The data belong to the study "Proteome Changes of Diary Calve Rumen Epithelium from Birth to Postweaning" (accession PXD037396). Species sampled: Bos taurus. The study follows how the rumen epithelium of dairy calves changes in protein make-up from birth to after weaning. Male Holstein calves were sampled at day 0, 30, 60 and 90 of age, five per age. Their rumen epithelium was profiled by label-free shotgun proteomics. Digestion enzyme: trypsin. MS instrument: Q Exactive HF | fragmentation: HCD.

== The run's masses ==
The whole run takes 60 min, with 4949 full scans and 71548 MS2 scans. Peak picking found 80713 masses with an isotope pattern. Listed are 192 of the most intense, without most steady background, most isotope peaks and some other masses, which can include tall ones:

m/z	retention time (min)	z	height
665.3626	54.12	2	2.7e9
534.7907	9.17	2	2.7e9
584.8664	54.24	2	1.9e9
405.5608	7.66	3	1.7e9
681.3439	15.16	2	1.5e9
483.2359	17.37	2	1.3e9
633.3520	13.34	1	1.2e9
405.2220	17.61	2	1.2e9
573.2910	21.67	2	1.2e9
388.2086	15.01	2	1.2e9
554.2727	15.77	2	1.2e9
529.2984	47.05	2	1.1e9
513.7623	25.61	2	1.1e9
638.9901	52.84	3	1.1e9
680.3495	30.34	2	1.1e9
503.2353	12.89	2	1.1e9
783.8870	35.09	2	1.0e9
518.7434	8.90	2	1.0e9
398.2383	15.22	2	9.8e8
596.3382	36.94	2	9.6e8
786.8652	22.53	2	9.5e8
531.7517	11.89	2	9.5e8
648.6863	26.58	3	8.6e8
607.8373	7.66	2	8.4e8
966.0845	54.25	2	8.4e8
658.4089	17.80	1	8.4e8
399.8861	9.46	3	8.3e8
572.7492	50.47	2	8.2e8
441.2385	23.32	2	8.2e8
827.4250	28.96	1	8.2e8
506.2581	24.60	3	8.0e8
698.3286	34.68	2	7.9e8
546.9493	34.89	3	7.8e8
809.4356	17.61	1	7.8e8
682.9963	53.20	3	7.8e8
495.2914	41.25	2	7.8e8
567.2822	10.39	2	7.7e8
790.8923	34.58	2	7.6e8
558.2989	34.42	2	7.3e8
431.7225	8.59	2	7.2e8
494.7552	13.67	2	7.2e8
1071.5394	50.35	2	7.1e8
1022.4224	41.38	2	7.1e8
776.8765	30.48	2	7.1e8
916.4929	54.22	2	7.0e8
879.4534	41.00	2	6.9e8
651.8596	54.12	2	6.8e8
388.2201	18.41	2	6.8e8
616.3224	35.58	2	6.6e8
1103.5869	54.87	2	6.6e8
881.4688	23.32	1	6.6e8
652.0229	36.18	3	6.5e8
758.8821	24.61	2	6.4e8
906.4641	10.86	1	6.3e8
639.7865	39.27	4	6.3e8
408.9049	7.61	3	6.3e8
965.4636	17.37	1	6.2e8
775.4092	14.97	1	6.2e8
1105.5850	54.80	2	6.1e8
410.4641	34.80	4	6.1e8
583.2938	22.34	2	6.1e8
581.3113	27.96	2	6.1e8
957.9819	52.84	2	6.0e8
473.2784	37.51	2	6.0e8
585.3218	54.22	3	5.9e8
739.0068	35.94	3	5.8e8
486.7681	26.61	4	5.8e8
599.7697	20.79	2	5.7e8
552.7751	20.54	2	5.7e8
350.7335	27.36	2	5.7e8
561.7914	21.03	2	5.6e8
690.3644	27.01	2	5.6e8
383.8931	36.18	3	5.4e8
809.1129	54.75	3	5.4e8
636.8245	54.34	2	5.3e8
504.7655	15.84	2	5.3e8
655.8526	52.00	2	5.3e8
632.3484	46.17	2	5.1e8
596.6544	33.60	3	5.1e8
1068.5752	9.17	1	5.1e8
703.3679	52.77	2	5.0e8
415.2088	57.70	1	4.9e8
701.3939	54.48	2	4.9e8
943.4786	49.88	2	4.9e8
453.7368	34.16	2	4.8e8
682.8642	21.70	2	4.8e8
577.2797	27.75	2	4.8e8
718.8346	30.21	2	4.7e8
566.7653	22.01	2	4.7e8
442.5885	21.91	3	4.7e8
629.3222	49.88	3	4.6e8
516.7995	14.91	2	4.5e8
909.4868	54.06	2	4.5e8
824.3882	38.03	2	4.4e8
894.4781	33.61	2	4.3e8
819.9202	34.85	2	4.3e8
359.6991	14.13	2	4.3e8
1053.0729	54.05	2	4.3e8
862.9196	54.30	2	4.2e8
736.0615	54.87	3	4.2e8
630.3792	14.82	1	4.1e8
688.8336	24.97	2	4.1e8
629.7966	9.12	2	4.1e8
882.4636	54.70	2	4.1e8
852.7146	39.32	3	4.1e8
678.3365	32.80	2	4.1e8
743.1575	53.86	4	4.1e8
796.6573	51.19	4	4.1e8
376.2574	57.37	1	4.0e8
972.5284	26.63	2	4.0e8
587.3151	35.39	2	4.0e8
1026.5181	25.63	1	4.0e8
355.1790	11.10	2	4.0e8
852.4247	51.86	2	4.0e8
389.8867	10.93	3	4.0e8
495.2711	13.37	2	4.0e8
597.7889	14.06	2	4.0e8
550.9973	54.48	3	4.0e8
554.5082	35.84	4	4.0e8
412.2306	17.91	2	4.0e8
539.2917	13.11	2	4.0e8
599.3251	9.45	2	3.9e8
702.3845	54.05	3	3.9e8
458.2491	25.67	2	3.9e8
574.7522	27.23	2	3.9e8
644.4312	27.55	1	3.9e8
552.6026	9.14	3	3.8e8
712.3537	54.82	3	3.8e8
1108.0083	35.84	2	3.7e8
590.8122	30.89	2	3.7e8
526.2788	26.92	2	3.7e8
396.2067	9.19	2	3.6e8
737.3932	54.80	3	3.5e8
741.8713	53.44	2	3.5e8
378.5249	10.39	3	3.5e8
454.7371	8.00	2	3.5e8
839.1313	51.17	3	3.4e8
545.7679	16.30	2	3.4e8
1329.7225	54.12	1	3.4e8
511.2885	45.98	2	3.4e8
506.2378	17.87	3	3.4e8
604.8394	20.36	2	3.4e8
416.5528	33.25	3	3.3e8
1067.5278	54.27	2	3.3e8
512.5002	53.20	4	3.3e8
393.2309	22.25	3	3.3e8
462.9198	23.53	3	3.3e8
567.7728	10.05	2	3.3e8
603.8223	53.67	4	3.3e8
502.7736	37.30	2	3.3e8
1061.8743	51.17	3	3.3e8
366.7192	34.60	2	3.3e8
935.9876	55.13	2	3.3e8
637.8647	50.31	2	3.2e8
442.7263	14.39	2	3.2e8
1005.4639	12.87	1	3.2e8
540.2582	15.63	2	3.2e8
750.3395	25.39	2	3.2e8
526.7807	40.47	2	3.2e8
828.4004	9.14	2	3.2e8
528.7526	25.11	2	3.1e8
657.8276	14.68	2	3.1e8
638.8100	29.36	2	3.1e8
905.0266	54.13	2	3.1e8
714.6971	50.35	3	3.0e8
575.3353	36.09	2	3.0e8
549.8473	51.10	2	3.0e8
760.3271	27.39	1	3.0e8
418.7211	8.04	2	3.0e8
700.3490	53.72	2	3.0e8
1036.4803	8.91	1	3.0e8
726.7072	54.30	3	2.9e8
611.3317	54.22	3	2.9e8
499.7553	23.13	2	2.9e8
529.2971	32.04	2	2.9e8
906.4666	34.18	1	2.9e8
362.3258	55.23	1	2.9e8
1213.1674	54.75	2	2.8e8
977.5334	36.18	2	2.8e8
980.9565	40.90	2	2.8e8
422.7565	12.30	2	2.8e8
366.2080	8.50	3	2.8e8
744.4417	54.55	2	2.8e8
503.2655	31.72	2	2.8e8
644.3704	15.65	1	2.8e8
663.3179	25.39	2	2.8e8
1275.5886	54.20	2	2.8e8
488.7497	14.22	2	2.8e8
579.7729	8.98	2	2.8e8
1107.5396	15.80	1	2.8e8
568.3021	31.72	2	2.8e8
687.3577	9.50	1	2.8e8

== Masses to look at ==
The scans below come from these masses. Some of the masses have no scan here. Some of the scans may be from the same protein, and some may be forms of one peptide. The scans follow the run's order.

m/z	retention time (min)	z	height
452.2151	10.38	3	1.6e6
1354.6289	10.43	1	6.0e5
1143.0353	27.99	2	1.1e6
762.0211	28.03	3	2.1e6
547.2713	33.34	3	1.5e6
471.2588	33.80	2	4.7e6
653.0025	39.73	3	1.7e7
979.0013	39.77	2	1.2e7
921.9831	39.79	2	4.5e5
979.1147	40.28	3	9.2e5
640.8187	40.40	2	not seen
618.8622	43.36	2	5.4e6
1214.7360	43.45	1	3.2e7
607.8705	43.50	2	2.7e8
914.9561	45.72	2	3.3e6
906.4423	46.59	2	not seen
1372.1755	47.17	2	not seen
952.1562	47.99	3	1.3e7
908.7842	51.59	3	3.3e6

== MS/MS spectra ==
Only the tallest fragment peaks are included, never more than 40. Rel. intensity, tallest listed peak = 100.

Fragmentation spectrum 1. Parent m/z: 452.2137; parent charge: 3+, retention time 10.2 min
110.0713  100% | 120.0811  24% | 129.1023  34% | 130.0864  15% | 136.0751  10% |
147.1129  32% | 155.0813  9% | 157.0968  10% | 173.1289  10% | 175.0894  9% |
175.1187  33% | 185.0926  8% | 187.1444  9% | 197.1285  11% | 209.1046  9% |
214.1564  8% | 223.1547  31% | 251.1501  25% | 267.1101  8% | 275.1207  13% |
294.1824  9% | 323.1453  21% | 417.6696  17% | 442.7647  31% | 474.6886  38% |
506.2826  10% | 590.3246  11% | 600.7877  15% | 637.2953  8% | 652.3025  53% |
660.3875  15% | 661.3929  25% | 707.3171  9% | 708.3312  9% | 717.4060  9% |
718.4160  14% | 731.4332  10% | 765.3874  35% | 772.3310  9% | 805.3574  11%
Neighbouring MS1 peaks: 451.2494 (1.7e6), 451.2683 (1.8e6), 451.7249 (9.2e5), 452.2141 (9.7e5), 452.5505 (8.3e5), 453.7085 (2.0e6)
Plausible peptides: {"HAC(cam)AHQENIFK": "99%"}
Source protein: Agrin (AGRN, A0A3Q1LTY7)
Fragment assignments:
  110.0713 immonium H
  120.0811 immonium F
  129.1023 y1-H2O
  130.0864 y1-NH3
  147.1129 y1
  209.1046 b2
  294.1824 y2
  417.6696 b7++
  474.6886 b8++
  600.7877 y10-NH3++

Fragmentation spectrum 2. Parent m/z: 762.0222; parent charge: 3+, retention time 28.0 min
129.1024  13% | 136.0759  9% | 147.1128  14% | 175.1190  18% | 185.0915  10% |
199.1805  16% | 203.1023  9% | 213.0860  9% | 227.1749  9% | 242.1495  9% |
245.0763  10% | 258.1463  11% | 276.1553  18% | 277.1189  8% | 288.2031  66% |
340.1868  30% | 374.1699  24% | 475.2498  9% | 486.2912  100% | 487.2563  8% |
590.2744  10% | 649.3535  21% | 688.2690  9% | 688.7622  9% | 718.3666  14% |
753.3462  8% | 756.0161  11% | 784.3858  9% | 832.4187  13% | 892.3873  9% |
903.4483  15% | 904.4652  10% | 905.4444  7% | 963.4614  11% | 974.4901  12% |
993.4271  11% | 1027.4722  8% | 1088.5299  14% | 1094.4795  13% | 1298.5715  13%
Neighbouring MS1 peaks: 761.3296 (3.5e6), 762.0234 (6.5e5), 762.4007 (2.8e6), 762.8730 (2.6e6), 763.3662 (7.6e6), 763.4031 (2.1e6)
Plausible peptides: {"ETEDELDKYSENLKDAQEK": "90%"}
Source protein: Tropomyosin alpha-4 chain (TPM4, A6QR15)
Fragment assignments:
  129.1024 y1-H2O
  136.0759 immonium Y
  147.1128 y1
  203.1023 a2
  213.0860 b2-H2O
  258.1463 y2-H2O
  276.1553 y2
  475.2498 y4
  590.2744 y5
  718.3666 y6
  756.0161 parent-H2O+++
  784.3858 y13++
  832.4187 y14-NH3++
  905.4444 y15++
  1027.4722 y17++

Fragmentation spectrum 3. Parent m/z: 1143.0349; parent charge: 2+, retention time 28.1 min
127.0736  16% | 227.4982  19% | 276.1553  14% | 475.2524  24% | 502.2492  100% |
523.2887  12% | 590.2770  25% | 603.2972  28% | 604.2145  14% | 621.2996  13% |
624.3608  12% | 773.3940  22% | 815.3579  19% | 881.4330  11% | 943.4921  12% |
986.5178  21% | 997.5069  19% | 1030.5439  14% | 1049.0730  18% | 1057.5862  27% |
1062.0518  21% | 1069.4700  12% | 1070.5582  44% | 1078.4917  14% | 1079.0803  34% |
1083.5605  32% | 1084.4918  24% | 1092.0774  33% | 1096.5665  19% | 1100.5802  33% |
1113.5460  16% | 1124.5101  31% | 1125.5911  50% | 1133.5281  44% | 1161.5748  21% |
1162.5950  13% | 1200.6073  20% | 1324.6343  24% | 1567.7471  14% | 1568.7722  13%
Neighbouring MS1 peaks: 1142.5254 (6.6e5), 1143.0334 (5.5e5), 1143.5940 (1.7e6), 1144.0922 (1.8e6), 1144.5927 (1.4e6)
Plausible peptides: {"ETEDELDKYSENLKDAQEK isolated at M+1": "90%"}
Source protein: Tropomyosin alpha-4 chain (TPM4, A6QR15)
Fragment assignments:
  276.1553 y2
  475.2524 y4
  590.2770 y5
  604.2145 b5
  1069.4700 b18++
  1133.5281 parent-H2O++
  1161.5748 y10
  1324.6343 y11
  1567.7471 y13

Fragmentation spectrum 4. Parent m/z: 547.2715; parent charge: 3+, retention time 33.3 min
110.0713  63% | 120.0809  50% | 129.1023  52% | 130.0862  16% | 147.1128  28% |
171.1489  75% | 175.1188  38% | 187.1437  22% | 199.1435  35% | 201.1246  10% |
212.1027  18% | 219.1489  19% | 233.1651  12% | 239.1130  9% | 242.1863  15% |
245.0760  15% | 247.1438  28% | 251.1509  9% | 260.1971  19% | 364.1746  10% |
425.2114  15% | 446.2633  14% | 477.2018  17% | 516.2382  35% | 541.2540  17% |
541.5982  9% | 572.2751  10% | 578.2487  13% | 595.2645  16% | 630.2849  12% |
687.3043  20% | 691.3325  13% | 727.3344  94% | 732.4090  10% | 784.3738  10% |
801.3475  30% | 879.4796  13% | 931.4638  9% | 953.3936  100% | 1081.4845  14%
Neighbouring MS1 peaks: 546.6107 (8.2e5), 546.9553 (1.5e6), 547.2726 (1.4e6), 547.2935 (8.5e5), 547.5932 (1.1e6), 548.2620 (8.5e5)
Plausible peptides: {"EDLHTLFSNHGEIK": "90%"}
Source protein: Lupus La protein homolog (SSB, P10881)
Fragment assignments:
  110.0713 immonium H
  120.0809 immonium F
  129.1023 y1-H2O
  130.0862 y1-NH3
  147.1128 y1
  242.1863 y2-H2O
  245.0760 b2
  260.1971 y2
  446.2633 y4
  541.5982 parent-NH3+++
  931.4638 y8

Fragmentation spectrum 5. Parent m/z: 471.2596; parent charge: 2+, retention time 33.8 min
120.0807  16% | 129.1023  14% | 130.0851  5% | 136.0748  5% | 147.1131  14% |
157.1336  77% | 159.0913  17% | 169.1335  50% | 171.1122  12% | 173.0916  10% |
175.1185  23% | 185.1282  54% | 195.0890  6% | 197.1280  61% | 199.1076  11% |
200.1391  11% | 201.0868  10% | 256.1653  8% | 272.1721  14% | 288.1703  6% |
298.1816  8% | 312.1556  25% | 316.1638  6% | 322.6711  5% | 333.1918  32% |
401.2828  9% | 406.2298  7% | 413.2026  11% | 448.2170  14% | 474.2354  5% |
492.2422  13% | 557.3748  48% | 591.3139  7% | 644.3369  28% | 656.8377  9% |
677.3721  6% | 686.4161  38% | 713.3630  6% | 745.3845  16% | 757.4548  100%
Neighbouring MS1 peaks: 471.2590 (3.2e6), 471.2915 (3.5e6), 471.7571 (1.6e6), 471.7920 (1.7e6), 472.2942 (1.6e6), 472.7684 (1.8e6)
Plausible peptides: {"(+26)-VATPVDWK": "85%"}
Source protein: Peroxiredoxin-6 (PRDX6, O77834)
Fragment assignments:
  129.1023 y1-H2O
  130.0851 y1-NH3
  147.1131 y1
  159.0913 immonium W
  169.1335 a2
  197.1280 b2
  312.1556 PVD internal
  316.1638 y2-NH3
  322.6711 y5++
  333.1918 y2
  413.2026 TPVD internal
  448.2170 y3
  591.3139 b6-H2O
  644.3369 y5
  745.3845 y6

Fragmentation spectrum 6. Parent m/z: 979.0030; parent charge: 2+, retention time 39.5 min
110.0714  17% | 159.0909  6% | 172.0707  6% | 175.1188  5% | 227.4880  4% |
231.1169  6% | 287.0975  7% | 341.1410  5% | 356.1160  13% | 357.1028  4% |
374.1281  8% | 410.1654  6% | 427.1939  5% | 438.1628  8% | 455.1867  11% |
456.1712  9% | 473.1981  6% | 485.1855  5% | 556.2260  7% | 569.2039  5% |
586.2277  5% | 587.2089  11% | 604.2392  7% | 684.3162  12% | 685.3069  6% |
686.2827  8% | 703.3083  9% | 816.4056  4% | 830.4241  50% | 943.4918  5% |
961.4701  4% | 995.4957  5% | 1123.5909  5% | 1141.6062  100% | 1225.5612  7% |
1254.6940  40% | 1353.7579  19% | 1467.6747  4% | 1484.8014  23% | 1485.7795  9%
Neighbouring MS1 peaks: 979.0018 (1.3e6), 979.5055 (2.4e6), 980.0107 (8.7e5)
Plausible peptides: {"NGDSVMVLPTIPEEEAKK": "99%"}
Source protein: Peroxiredoxin-6 (PRDX6, O77834)
Fragment assignments:
  172.0707 b2
  231.1169 VM internal
  287.0975 b3
  356.1160 b4-H2O
  357.1028 b4-NH3
  374.1281 b4
  455.1867 b5-H2O
  456.1712 b5-NH3
  473.1981 b5
  485.1855 PEEE internal
  556.2260 PEEEA internal
  586.2277 b6-H2O
  587.2089 b6-NH3
  604.2392 b6
  684.3162 PEEEAK internal
  686.2827 b7-NH3
  703.3083 b7
  830.4241 y7
  1123.5909 y10-H2O
  1141.6062 y10
  1254.6940 y11
  1353.7579 y12
  1484.8014 y13

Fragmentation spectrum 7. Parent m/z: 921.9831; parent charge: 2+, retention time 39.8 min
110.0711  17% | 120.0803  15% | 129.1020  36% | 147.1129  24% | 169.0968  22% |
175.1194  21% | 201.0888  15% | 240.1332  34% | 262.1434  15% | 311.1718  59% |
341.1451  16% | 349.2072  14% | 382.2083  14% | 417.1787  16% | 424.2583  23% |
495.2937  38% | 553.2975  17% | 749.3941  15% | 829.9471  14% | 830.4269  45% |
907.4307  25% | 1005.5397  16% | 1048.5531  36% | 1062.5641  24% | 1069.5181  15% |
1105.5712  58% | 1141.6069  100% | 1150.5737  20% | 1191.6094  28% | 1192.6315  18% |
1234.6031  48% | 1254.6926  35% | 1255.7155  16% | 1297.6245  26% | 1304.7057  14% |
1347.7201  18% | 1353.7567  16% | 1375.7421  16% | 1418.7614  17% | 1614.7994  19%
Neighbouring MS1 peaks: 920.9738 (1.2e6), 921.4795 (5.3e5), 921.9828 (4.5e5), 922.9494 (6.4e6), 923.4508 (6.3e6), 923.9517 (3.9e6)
Relative to scan 6, the neutral mass is about 114.04 Da lighter. Shared peaks include scan 6's y7, y10, y11 and y12.
Plausible peptides: {"GDSVMVLPTIPEEEAKK": "90%"}
Source protein: Peroxiredoxin-6 (PRDX6, O77834)
Fragment assignments:
  129.1020 y1-H2O
  147.1129 y1
  341.1451 b4-H2O
  830.4269 y7
  1141.6069 y10
  1254.6926 y11
  1353.7567 y12

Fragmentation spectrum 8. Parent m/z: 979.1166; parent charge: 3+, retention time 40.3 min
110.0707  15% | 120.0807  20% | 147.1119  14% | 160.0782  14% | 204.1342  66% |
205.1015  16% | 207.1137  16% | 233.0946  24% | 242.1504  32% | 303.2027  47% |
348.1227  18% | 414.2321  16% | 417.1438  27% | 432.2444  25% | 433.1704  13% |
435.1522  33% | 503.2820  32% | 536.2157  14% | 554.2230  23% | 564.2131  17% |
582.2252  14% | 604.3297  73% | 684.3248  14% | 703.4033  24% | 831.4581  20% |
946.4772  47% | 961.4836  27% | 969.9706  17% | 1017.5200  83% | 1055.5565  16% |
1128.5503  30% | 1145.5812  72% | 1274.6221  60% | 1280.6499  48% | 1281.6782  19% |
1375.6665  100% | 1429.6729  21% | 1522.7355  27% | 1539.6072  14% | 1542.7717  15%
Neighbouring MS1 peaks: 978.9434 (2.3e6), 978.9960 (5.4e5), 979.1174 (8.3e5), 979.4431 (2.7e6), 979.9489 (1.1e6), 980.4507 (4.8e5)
Plausible peptides: {"FSGDLDDQTC(cam)REDLHTLFSNHGEIK isolated at M+1": "55%"}
Source protein: Lupus La protein homolog (SSB, P10881), if the peptide is right
Fragment assignments:
  110.0707 immonium H
  120.0807 immonium F
  147.1119 y1
  207.1137 a2
  969.9706 y16-NH3++
  1128.5503 y10-NH3
  1145.5812 y10
  1539.6072 b13

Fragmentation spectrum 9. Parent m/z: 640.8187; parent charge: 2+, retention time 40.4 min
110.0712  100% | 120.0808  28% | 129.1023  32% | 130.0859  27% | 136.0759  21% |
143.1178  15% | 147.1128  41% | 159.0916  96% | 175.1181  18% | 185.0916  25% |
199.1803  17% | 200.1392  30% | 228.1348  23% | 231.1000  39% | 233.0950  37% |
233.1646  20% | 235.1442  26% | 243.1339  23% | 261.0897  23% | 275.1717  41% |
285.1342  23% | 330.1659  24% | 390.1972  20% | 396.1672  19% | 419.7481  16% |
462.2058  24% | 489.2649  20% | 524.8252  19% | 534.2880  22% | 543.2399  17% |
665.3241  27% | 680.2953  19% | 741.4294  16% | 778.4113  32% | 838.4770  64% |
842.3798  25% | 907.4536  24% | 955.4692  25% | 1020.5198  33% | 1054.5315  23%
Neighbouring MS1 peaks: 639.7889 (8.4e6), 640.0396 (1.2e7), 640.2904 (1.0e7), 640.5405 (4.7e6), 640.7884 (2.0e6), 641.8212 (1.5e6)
Plausible peptides: {"EMLELMSNVSK": "99%"}
Source protein: Caspase-3 (CASP3, Q08DY9)
Fragment assignments:
  129.1023 y1-H2O
  130.0859 y1-NH3
  147.1128 y1
  233.0950 a2
  261.0897 b2
  534.2880 y5
  665.3241 y6
  778.4113 y7
  907.4536 y8

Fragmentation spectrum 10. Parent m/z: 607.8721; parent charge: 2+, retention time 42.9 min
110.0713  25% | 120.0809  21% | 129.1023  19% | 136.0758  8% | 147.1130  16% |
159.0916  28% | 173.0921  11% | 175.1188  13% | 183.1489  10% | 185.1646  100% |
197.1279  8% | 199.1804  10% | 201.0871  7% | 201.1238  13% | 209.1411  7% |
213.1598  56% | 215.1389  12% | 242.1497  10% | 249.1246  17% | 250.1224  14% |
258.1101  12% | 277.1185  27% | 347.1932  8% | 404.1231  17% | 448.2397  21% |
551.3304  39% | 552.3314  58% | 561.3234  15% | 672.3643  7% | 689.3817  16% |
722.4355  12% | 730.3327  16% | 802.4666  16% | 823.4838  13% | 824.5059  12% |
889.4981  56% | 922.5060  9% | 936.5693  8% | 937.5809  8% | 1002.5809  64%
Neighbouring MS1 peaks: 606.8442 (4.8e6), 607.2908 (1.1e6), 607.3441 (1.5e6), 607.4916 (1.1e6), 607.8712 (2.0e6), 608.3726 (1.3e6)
Plausible peptides: {"VIISLQLTAEK": "99%"}
Source protein: Peroxiredoxin-6 (PRDX6, O77834)
Fragment assignments:
  129.1023 y1-H2O
  147.1130 y1
  173.0921 TA internal
  185.1646 a2
  197.1279 LT-H2O internal
  201.0871 AE internal
  201.1238 IS internal
  213.1598 b2
  215.1389 LT internal
  242.1497 LQ internal
  347.1932 y3
  448.2397 y4
  561.3234 y5
  689.3817 y6
  802.4666 y7
  889.4981 y8
  1002.5809 y9

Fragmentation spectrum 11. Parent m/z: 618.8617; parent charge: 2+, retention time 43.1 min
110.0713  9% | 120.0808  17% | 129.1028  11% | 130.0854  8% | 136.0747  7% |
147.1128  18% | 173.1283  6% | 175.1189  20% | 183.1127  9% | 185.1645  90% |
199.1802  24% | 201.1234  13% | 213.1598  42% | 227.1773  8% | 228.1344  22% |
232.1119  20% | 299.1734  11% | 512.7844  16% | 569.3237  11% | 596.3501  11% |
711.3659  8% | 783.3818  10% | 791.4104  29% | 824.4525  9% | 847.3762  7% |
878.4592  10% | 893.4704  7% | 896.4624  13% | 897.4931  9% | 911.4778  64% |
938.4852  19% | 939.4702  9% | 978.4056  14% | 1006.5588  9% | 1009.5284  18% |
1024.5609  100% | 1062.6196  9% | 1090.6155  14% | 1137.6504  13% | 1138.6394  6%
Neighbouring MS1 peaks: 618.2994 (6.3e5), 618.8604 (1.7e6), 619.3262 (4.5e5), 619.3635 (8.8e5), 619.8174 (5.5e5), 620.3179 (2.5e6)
Compared with scan 10, the neutral mass is about 21.98 Da heavier. Shared peaks include that scan's b2 and y1. Shifted by that mass: scan 10's y6 to 711.3659, y7 to 824.4525, y8 to 911.4778, y9 to 1024.5609.
Plausible peptides: {"VIISLQLTAEK + a sodium ion in place of a proton (+21.982 Da) (site open)": "90%"}
Source protein: Peroxiredoxin-6 (PRDX6, O77834)
Fragment assignments:
  129.1028 y1-H2O
  130.0854 y1-NH3
  147.1128 y1
  173.1283 IS-CO internal
  183.1127 IS-H2O internal
  185.1645 a2
  199.1802 II-CO internal
  201.1234 IS internal
  213.1598 b2
  227.1773 II internal
  512.7844 y9++
  569.3237 y10++
  711.3659 y6
  824.4525 y7
  893.4704 y8-H2O
  911.4778 y8
  1006.5588 y9-H2O
  1024.5609 y9
  1062.6196 a10
  1090.6155 b10
  1137.6504 y10

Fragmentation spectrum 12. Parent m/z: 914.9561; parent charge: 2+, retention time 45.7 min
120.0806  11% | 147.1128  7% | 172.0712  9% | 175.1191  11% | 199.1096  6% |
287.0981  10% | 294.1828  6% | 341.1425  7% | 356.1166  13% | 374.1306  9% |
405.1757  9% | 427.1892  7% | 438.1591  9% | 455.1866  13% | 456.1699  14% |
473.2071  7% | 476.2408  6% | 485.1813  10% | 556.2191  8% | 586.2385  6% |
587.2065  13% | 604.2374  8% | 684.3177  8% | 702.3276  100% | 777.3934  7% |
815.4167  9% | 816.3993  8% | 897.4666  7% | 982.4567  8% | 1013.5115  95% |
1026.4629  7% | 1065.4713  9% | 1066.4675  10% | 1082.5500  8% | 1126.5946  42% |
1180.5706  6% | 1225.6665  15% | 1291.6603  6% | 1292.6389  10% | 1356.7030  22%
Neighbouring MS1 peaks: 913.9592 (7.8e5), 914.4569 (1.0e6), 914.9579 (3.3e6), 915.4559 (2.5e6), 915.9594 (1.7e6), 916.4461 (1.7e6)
Against scan 6, the neutral mass is about 128.09 Da lighter. Recurring here: that scan's b2, b3, b4 and b6. Moved by the same mass: scan 6's y7 to 702.3276 (y6 here), y10 to 1013.5115 (y9 here), y11 to 1126.5946 (y10 here), y12 to 1225.6665 (y11 here), y13 to 1356.7030 (y12 here).
Plausible peptides: {"NGDSVMVLPTIPEEEAK": "99%"}
Source protein: Peroxiredoxin-6 (PRDX6, O77834)
Fragment assignments:
  147.1128 y1
  172.0712 b2
  199.1096 PT internal
  287.0981 b3
  356.1166 b4-H2O
  374.1306 b4
  455.1866 b5-H2O
  456.1699 b5-NH3
  476.2408 y4
  587.2065 b6-NH3
  604.2374 b6
  684.3177 y6-H2O
  702.3276 y6
  815.4167 y7
  816.3993 b8
  1013.5115 y9
  1126.5946 y10
  1225.6665 y11
  1356.7030 y12

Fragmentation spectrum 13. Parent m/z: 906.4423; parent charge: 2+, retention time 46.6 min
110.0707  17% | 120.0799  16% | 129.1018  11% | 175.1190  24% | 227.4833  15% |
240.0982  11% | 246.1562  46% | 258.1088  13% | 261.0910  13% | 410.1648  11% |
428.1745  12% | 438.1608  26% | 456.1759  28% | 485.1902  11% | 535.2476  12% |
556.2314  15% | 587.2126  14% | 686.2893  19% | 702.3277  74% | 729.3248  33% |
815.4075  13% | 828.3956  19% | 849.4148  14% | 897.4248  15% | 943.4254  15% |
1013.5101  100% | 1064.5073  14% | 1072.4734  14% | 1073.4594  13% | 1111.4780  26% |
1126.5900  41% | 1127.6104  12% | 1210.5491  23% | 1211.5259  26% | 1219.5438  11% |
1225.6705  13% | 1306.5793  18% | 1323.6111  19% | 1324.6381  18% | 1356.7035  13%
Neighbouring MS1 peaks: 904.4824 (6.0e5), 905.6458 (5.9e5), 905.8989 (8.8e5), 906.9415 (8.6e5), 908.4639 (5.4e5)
Plausible peptides: {"N(-nh3)GDSVMVLPTIPEEEAK": "35%"}
Source protein: Peroxiredoxin-6 (PRDX6, O77834), if the peptide is right
Fragment assignments:
  129.1018 y1-H2O
  428.1745 a5
  438.1608 b5-H2O
  456.1759 b5
  587.2126 b6
  686.2893 b7
  702.3277 y6
  815.4075 y7
  849.4148 y16-NH3++
  897.4248 parent-H2O++
  1013.5101 y9
  1126.5900 y10
  1225.6705 y11
  1356.7035 y12

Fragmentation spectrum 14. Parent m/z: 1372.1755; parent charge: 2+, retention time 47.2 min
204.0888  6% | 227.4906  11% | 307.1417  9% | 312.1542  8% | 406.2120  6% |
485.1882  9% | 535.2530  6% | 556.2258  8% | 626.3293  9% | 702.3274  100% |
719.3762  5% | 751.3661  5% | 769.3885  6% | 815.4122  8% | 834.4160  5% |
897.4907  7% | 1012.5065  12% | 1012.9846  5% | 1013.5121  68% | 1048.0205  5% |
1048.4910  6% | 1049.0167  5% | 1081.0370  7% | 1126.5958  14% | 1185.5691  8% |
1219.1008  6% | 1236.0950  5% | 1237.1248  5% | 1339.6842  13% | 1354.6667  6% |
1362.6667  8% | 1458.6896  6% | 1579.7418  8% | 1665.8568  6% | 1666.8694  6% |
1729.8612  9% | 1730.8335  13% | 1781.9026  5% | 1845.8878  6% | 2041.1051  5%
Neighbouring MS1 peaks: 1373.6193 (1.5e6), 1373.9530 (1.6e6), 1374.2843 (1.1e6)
Plausible peptides: {"VATPVDWKN(deam)GDSVM(ox)VLPTIPEEEAK isolated at M+1": "90%"}
Source protein: Peroxiredoxin-6 (PRDX6, O77834)
Fragment assignments:
  312.1542 PVD internal
  485.1882 PEEE internal
  556.2258 PEEEA internal
  626.3293 PVDWK internal
  702.3274 y6
  751.3661 b7-H2O
  769.3885 b7
  815.4122 y7
  897.4907 b8
  1012.5065 b9
  1013.5121 y9
  1126.5958 y10
  1236.0950 y22++
  1339.6842 parent-CH4SO++
  1354.6667 y12-H2O
  1362.6667 parent-H2O++
  1729.8612 b16
  1730.8335 y16
  1845.8878 y17

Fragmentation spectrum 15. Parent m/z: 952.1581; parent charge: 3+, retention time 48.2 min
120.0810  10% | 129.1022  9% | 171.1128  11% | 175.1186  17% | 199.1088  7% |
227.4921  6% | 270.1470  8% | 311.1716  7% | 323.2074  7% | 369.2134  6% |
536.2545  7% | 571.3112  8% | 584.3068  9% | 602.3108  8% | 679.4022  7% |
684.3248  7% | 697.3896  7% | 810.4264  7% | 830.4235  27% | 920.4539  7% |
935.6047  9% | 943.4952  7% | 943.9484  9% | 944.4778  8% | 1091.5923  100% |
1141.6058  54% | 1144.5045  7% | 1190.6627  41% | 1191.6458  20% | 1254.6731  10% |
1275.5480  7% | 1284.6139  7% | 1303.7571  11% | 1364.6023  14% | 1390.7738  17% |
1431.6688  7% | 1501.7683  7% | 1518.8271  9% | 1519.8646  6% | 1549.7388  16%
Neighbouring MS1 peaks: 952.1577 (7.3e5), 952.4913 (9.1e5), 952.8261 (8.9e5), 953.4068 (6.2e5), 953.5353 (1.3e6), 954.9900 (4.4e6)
Plausible peptides: {"VATPVDWKN(deam)GDSVMVLPTIPEEEAKK": "45%", "VATPVDWKNGDSVMVLPTIPEEEAKK isolated at M+1": "15%"}
Either deamidation, or the instrument picked a heavier isotope.
Source protein: Peroxiredoxin-6 (PRDX6, O77834), if the peptide is right
Fragment assignments, assuming the first:
  129.1022 y1-H2O
  171.1128 b2
  369.2134 b4
  571.3112 y10++
  830.4235 y7
  943.4952 y8
  1141.6058 y10
  1254.6731 y11

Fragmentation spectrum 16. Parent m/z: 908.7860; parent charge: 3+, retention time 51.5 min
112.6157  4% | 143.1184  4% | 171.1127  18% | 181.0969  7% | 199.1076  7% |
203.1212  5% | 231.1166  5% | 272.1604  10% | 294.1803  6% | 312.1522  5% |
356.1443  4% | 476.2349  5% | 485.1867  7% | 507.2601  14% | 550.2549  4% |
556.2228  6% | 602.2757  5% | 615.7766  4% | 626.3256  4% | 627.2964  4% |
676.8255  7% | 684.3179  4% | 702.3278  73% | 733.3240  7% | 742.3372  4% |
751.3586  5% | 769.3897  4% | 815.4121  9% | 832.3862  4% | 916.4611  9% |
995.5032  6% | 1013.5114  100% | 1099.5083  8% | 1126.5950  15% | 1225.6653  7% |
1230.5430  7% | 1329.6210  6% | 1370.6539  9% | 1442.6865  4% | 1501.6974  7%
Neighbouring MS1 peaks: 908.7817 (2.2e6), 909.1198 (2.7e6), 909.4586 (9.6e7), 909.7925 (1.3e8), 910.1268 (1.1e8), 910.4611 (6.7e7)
Relative to scan 12, this peptide measures about 895.44 Da heavier. The peaks in common include that scan's y4, y6, y7, y9, y10 and y11.
Plausible peptides: {"VATPVDWKN(-nh3)GDSVM(ox)VLPTIPEEEAK": "65%"}
Source protein: Peroxiredoxin-6 (PRDX6, O77834), if the peptide is right
Fragment assignments:
  143.1184 a2
  171.1127 b2
  181.0969 TP-H2O internal
  199.1076 TP internal
  272.1604 b3
  312.1522 PVD internal
  356.1443 PEE internal
  476.2349 y4
  485.1867 PEEE internal
  507.2601 y9++
  556.2228 PEEEA internal
  626.3256 PVDWK internal
  627.2964 b12++
  676.8255 b13++
  684.3179 y6-H2O
  702.3278 y6
  769.3897 b7
  815.4121 y7
  916.4611 y8
  995.5032 y9-H2O
  1013.5114 y9
  1126.5950 y10
  1225.6653 y11

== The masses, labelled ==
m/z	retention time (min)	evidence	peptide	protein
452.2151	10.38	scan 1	HAC(cam)AHQENIFK	AGRN
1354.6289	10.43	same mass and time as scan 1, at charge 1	HAC(cam)AHQENIFK	AGRN
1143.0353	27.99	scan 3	ETEDELDKYSENLKDAQEK isolated at M+1	TPM4
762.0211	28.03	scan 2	ETEDELDKYSENLKDAQEK	TPM4
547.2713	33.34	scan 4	EDLHTLFSNHGEIK	SSB
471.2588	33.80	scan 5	(+26)-VATPVDWK	PRDX6
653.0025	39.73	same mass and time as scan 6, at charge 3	NGDSVMVLPTIPEEEAKK	PRDX6
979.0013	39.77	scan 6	NGDSVMVLPTIPEEEAKK	PRDX6
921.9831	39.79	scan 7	GDSVMVLPTIPEEEAKK	PRDX6
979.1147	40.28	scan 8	FSGDLDDQTC(cam)REDLHTLFSNHGEIK isolated at M+1 (uncertain)	SSB, if the peptide is right
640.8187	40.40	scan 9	EMLELMSNVSK	CASP3
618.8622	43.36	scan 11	VIISLQLTAEK with a sodium ion in place of a proton (+21.982 Da) (unlocalised)	PRDX6
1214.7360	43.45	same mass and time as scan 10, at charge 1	VIISLQLTAEK	PRDX6
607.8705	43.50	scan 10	VIISLQLTAEK	PRDX6
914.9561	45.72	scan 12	NGDSVMVLPTIPEEEAK	PRDX6
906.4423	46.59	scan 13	N(-nh3)GDSVMVLPTIPEEEAK (only a guess)	PRDX6, if the peptide is right
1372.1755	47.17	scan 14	VATPVDWKN(deam)GDSVM(ox)VLPTIPEEEAK isolated at M+1	PRDX6
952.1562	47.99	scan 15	VATPVDWKN(deam)GDSVMVLPTIPEEEAKK (only a guess)	PRDX6, if the peptide is right
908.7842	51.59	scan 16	VATPVDWKN(-nh3)GDSVM(ox)VLPTIPEEEAK (uncertain)	PRDX6, if the peptide is right

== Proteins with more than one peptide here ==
- Scans 5, 6, 7, 10, 11, 12 and 14: 6 peptides of Peroxiredoxin-6 (PRDX6, O77834). These scans cover residues 163-173 and 175-200 of its 224 residues. Scans 13, 15 and 16 may belong here too.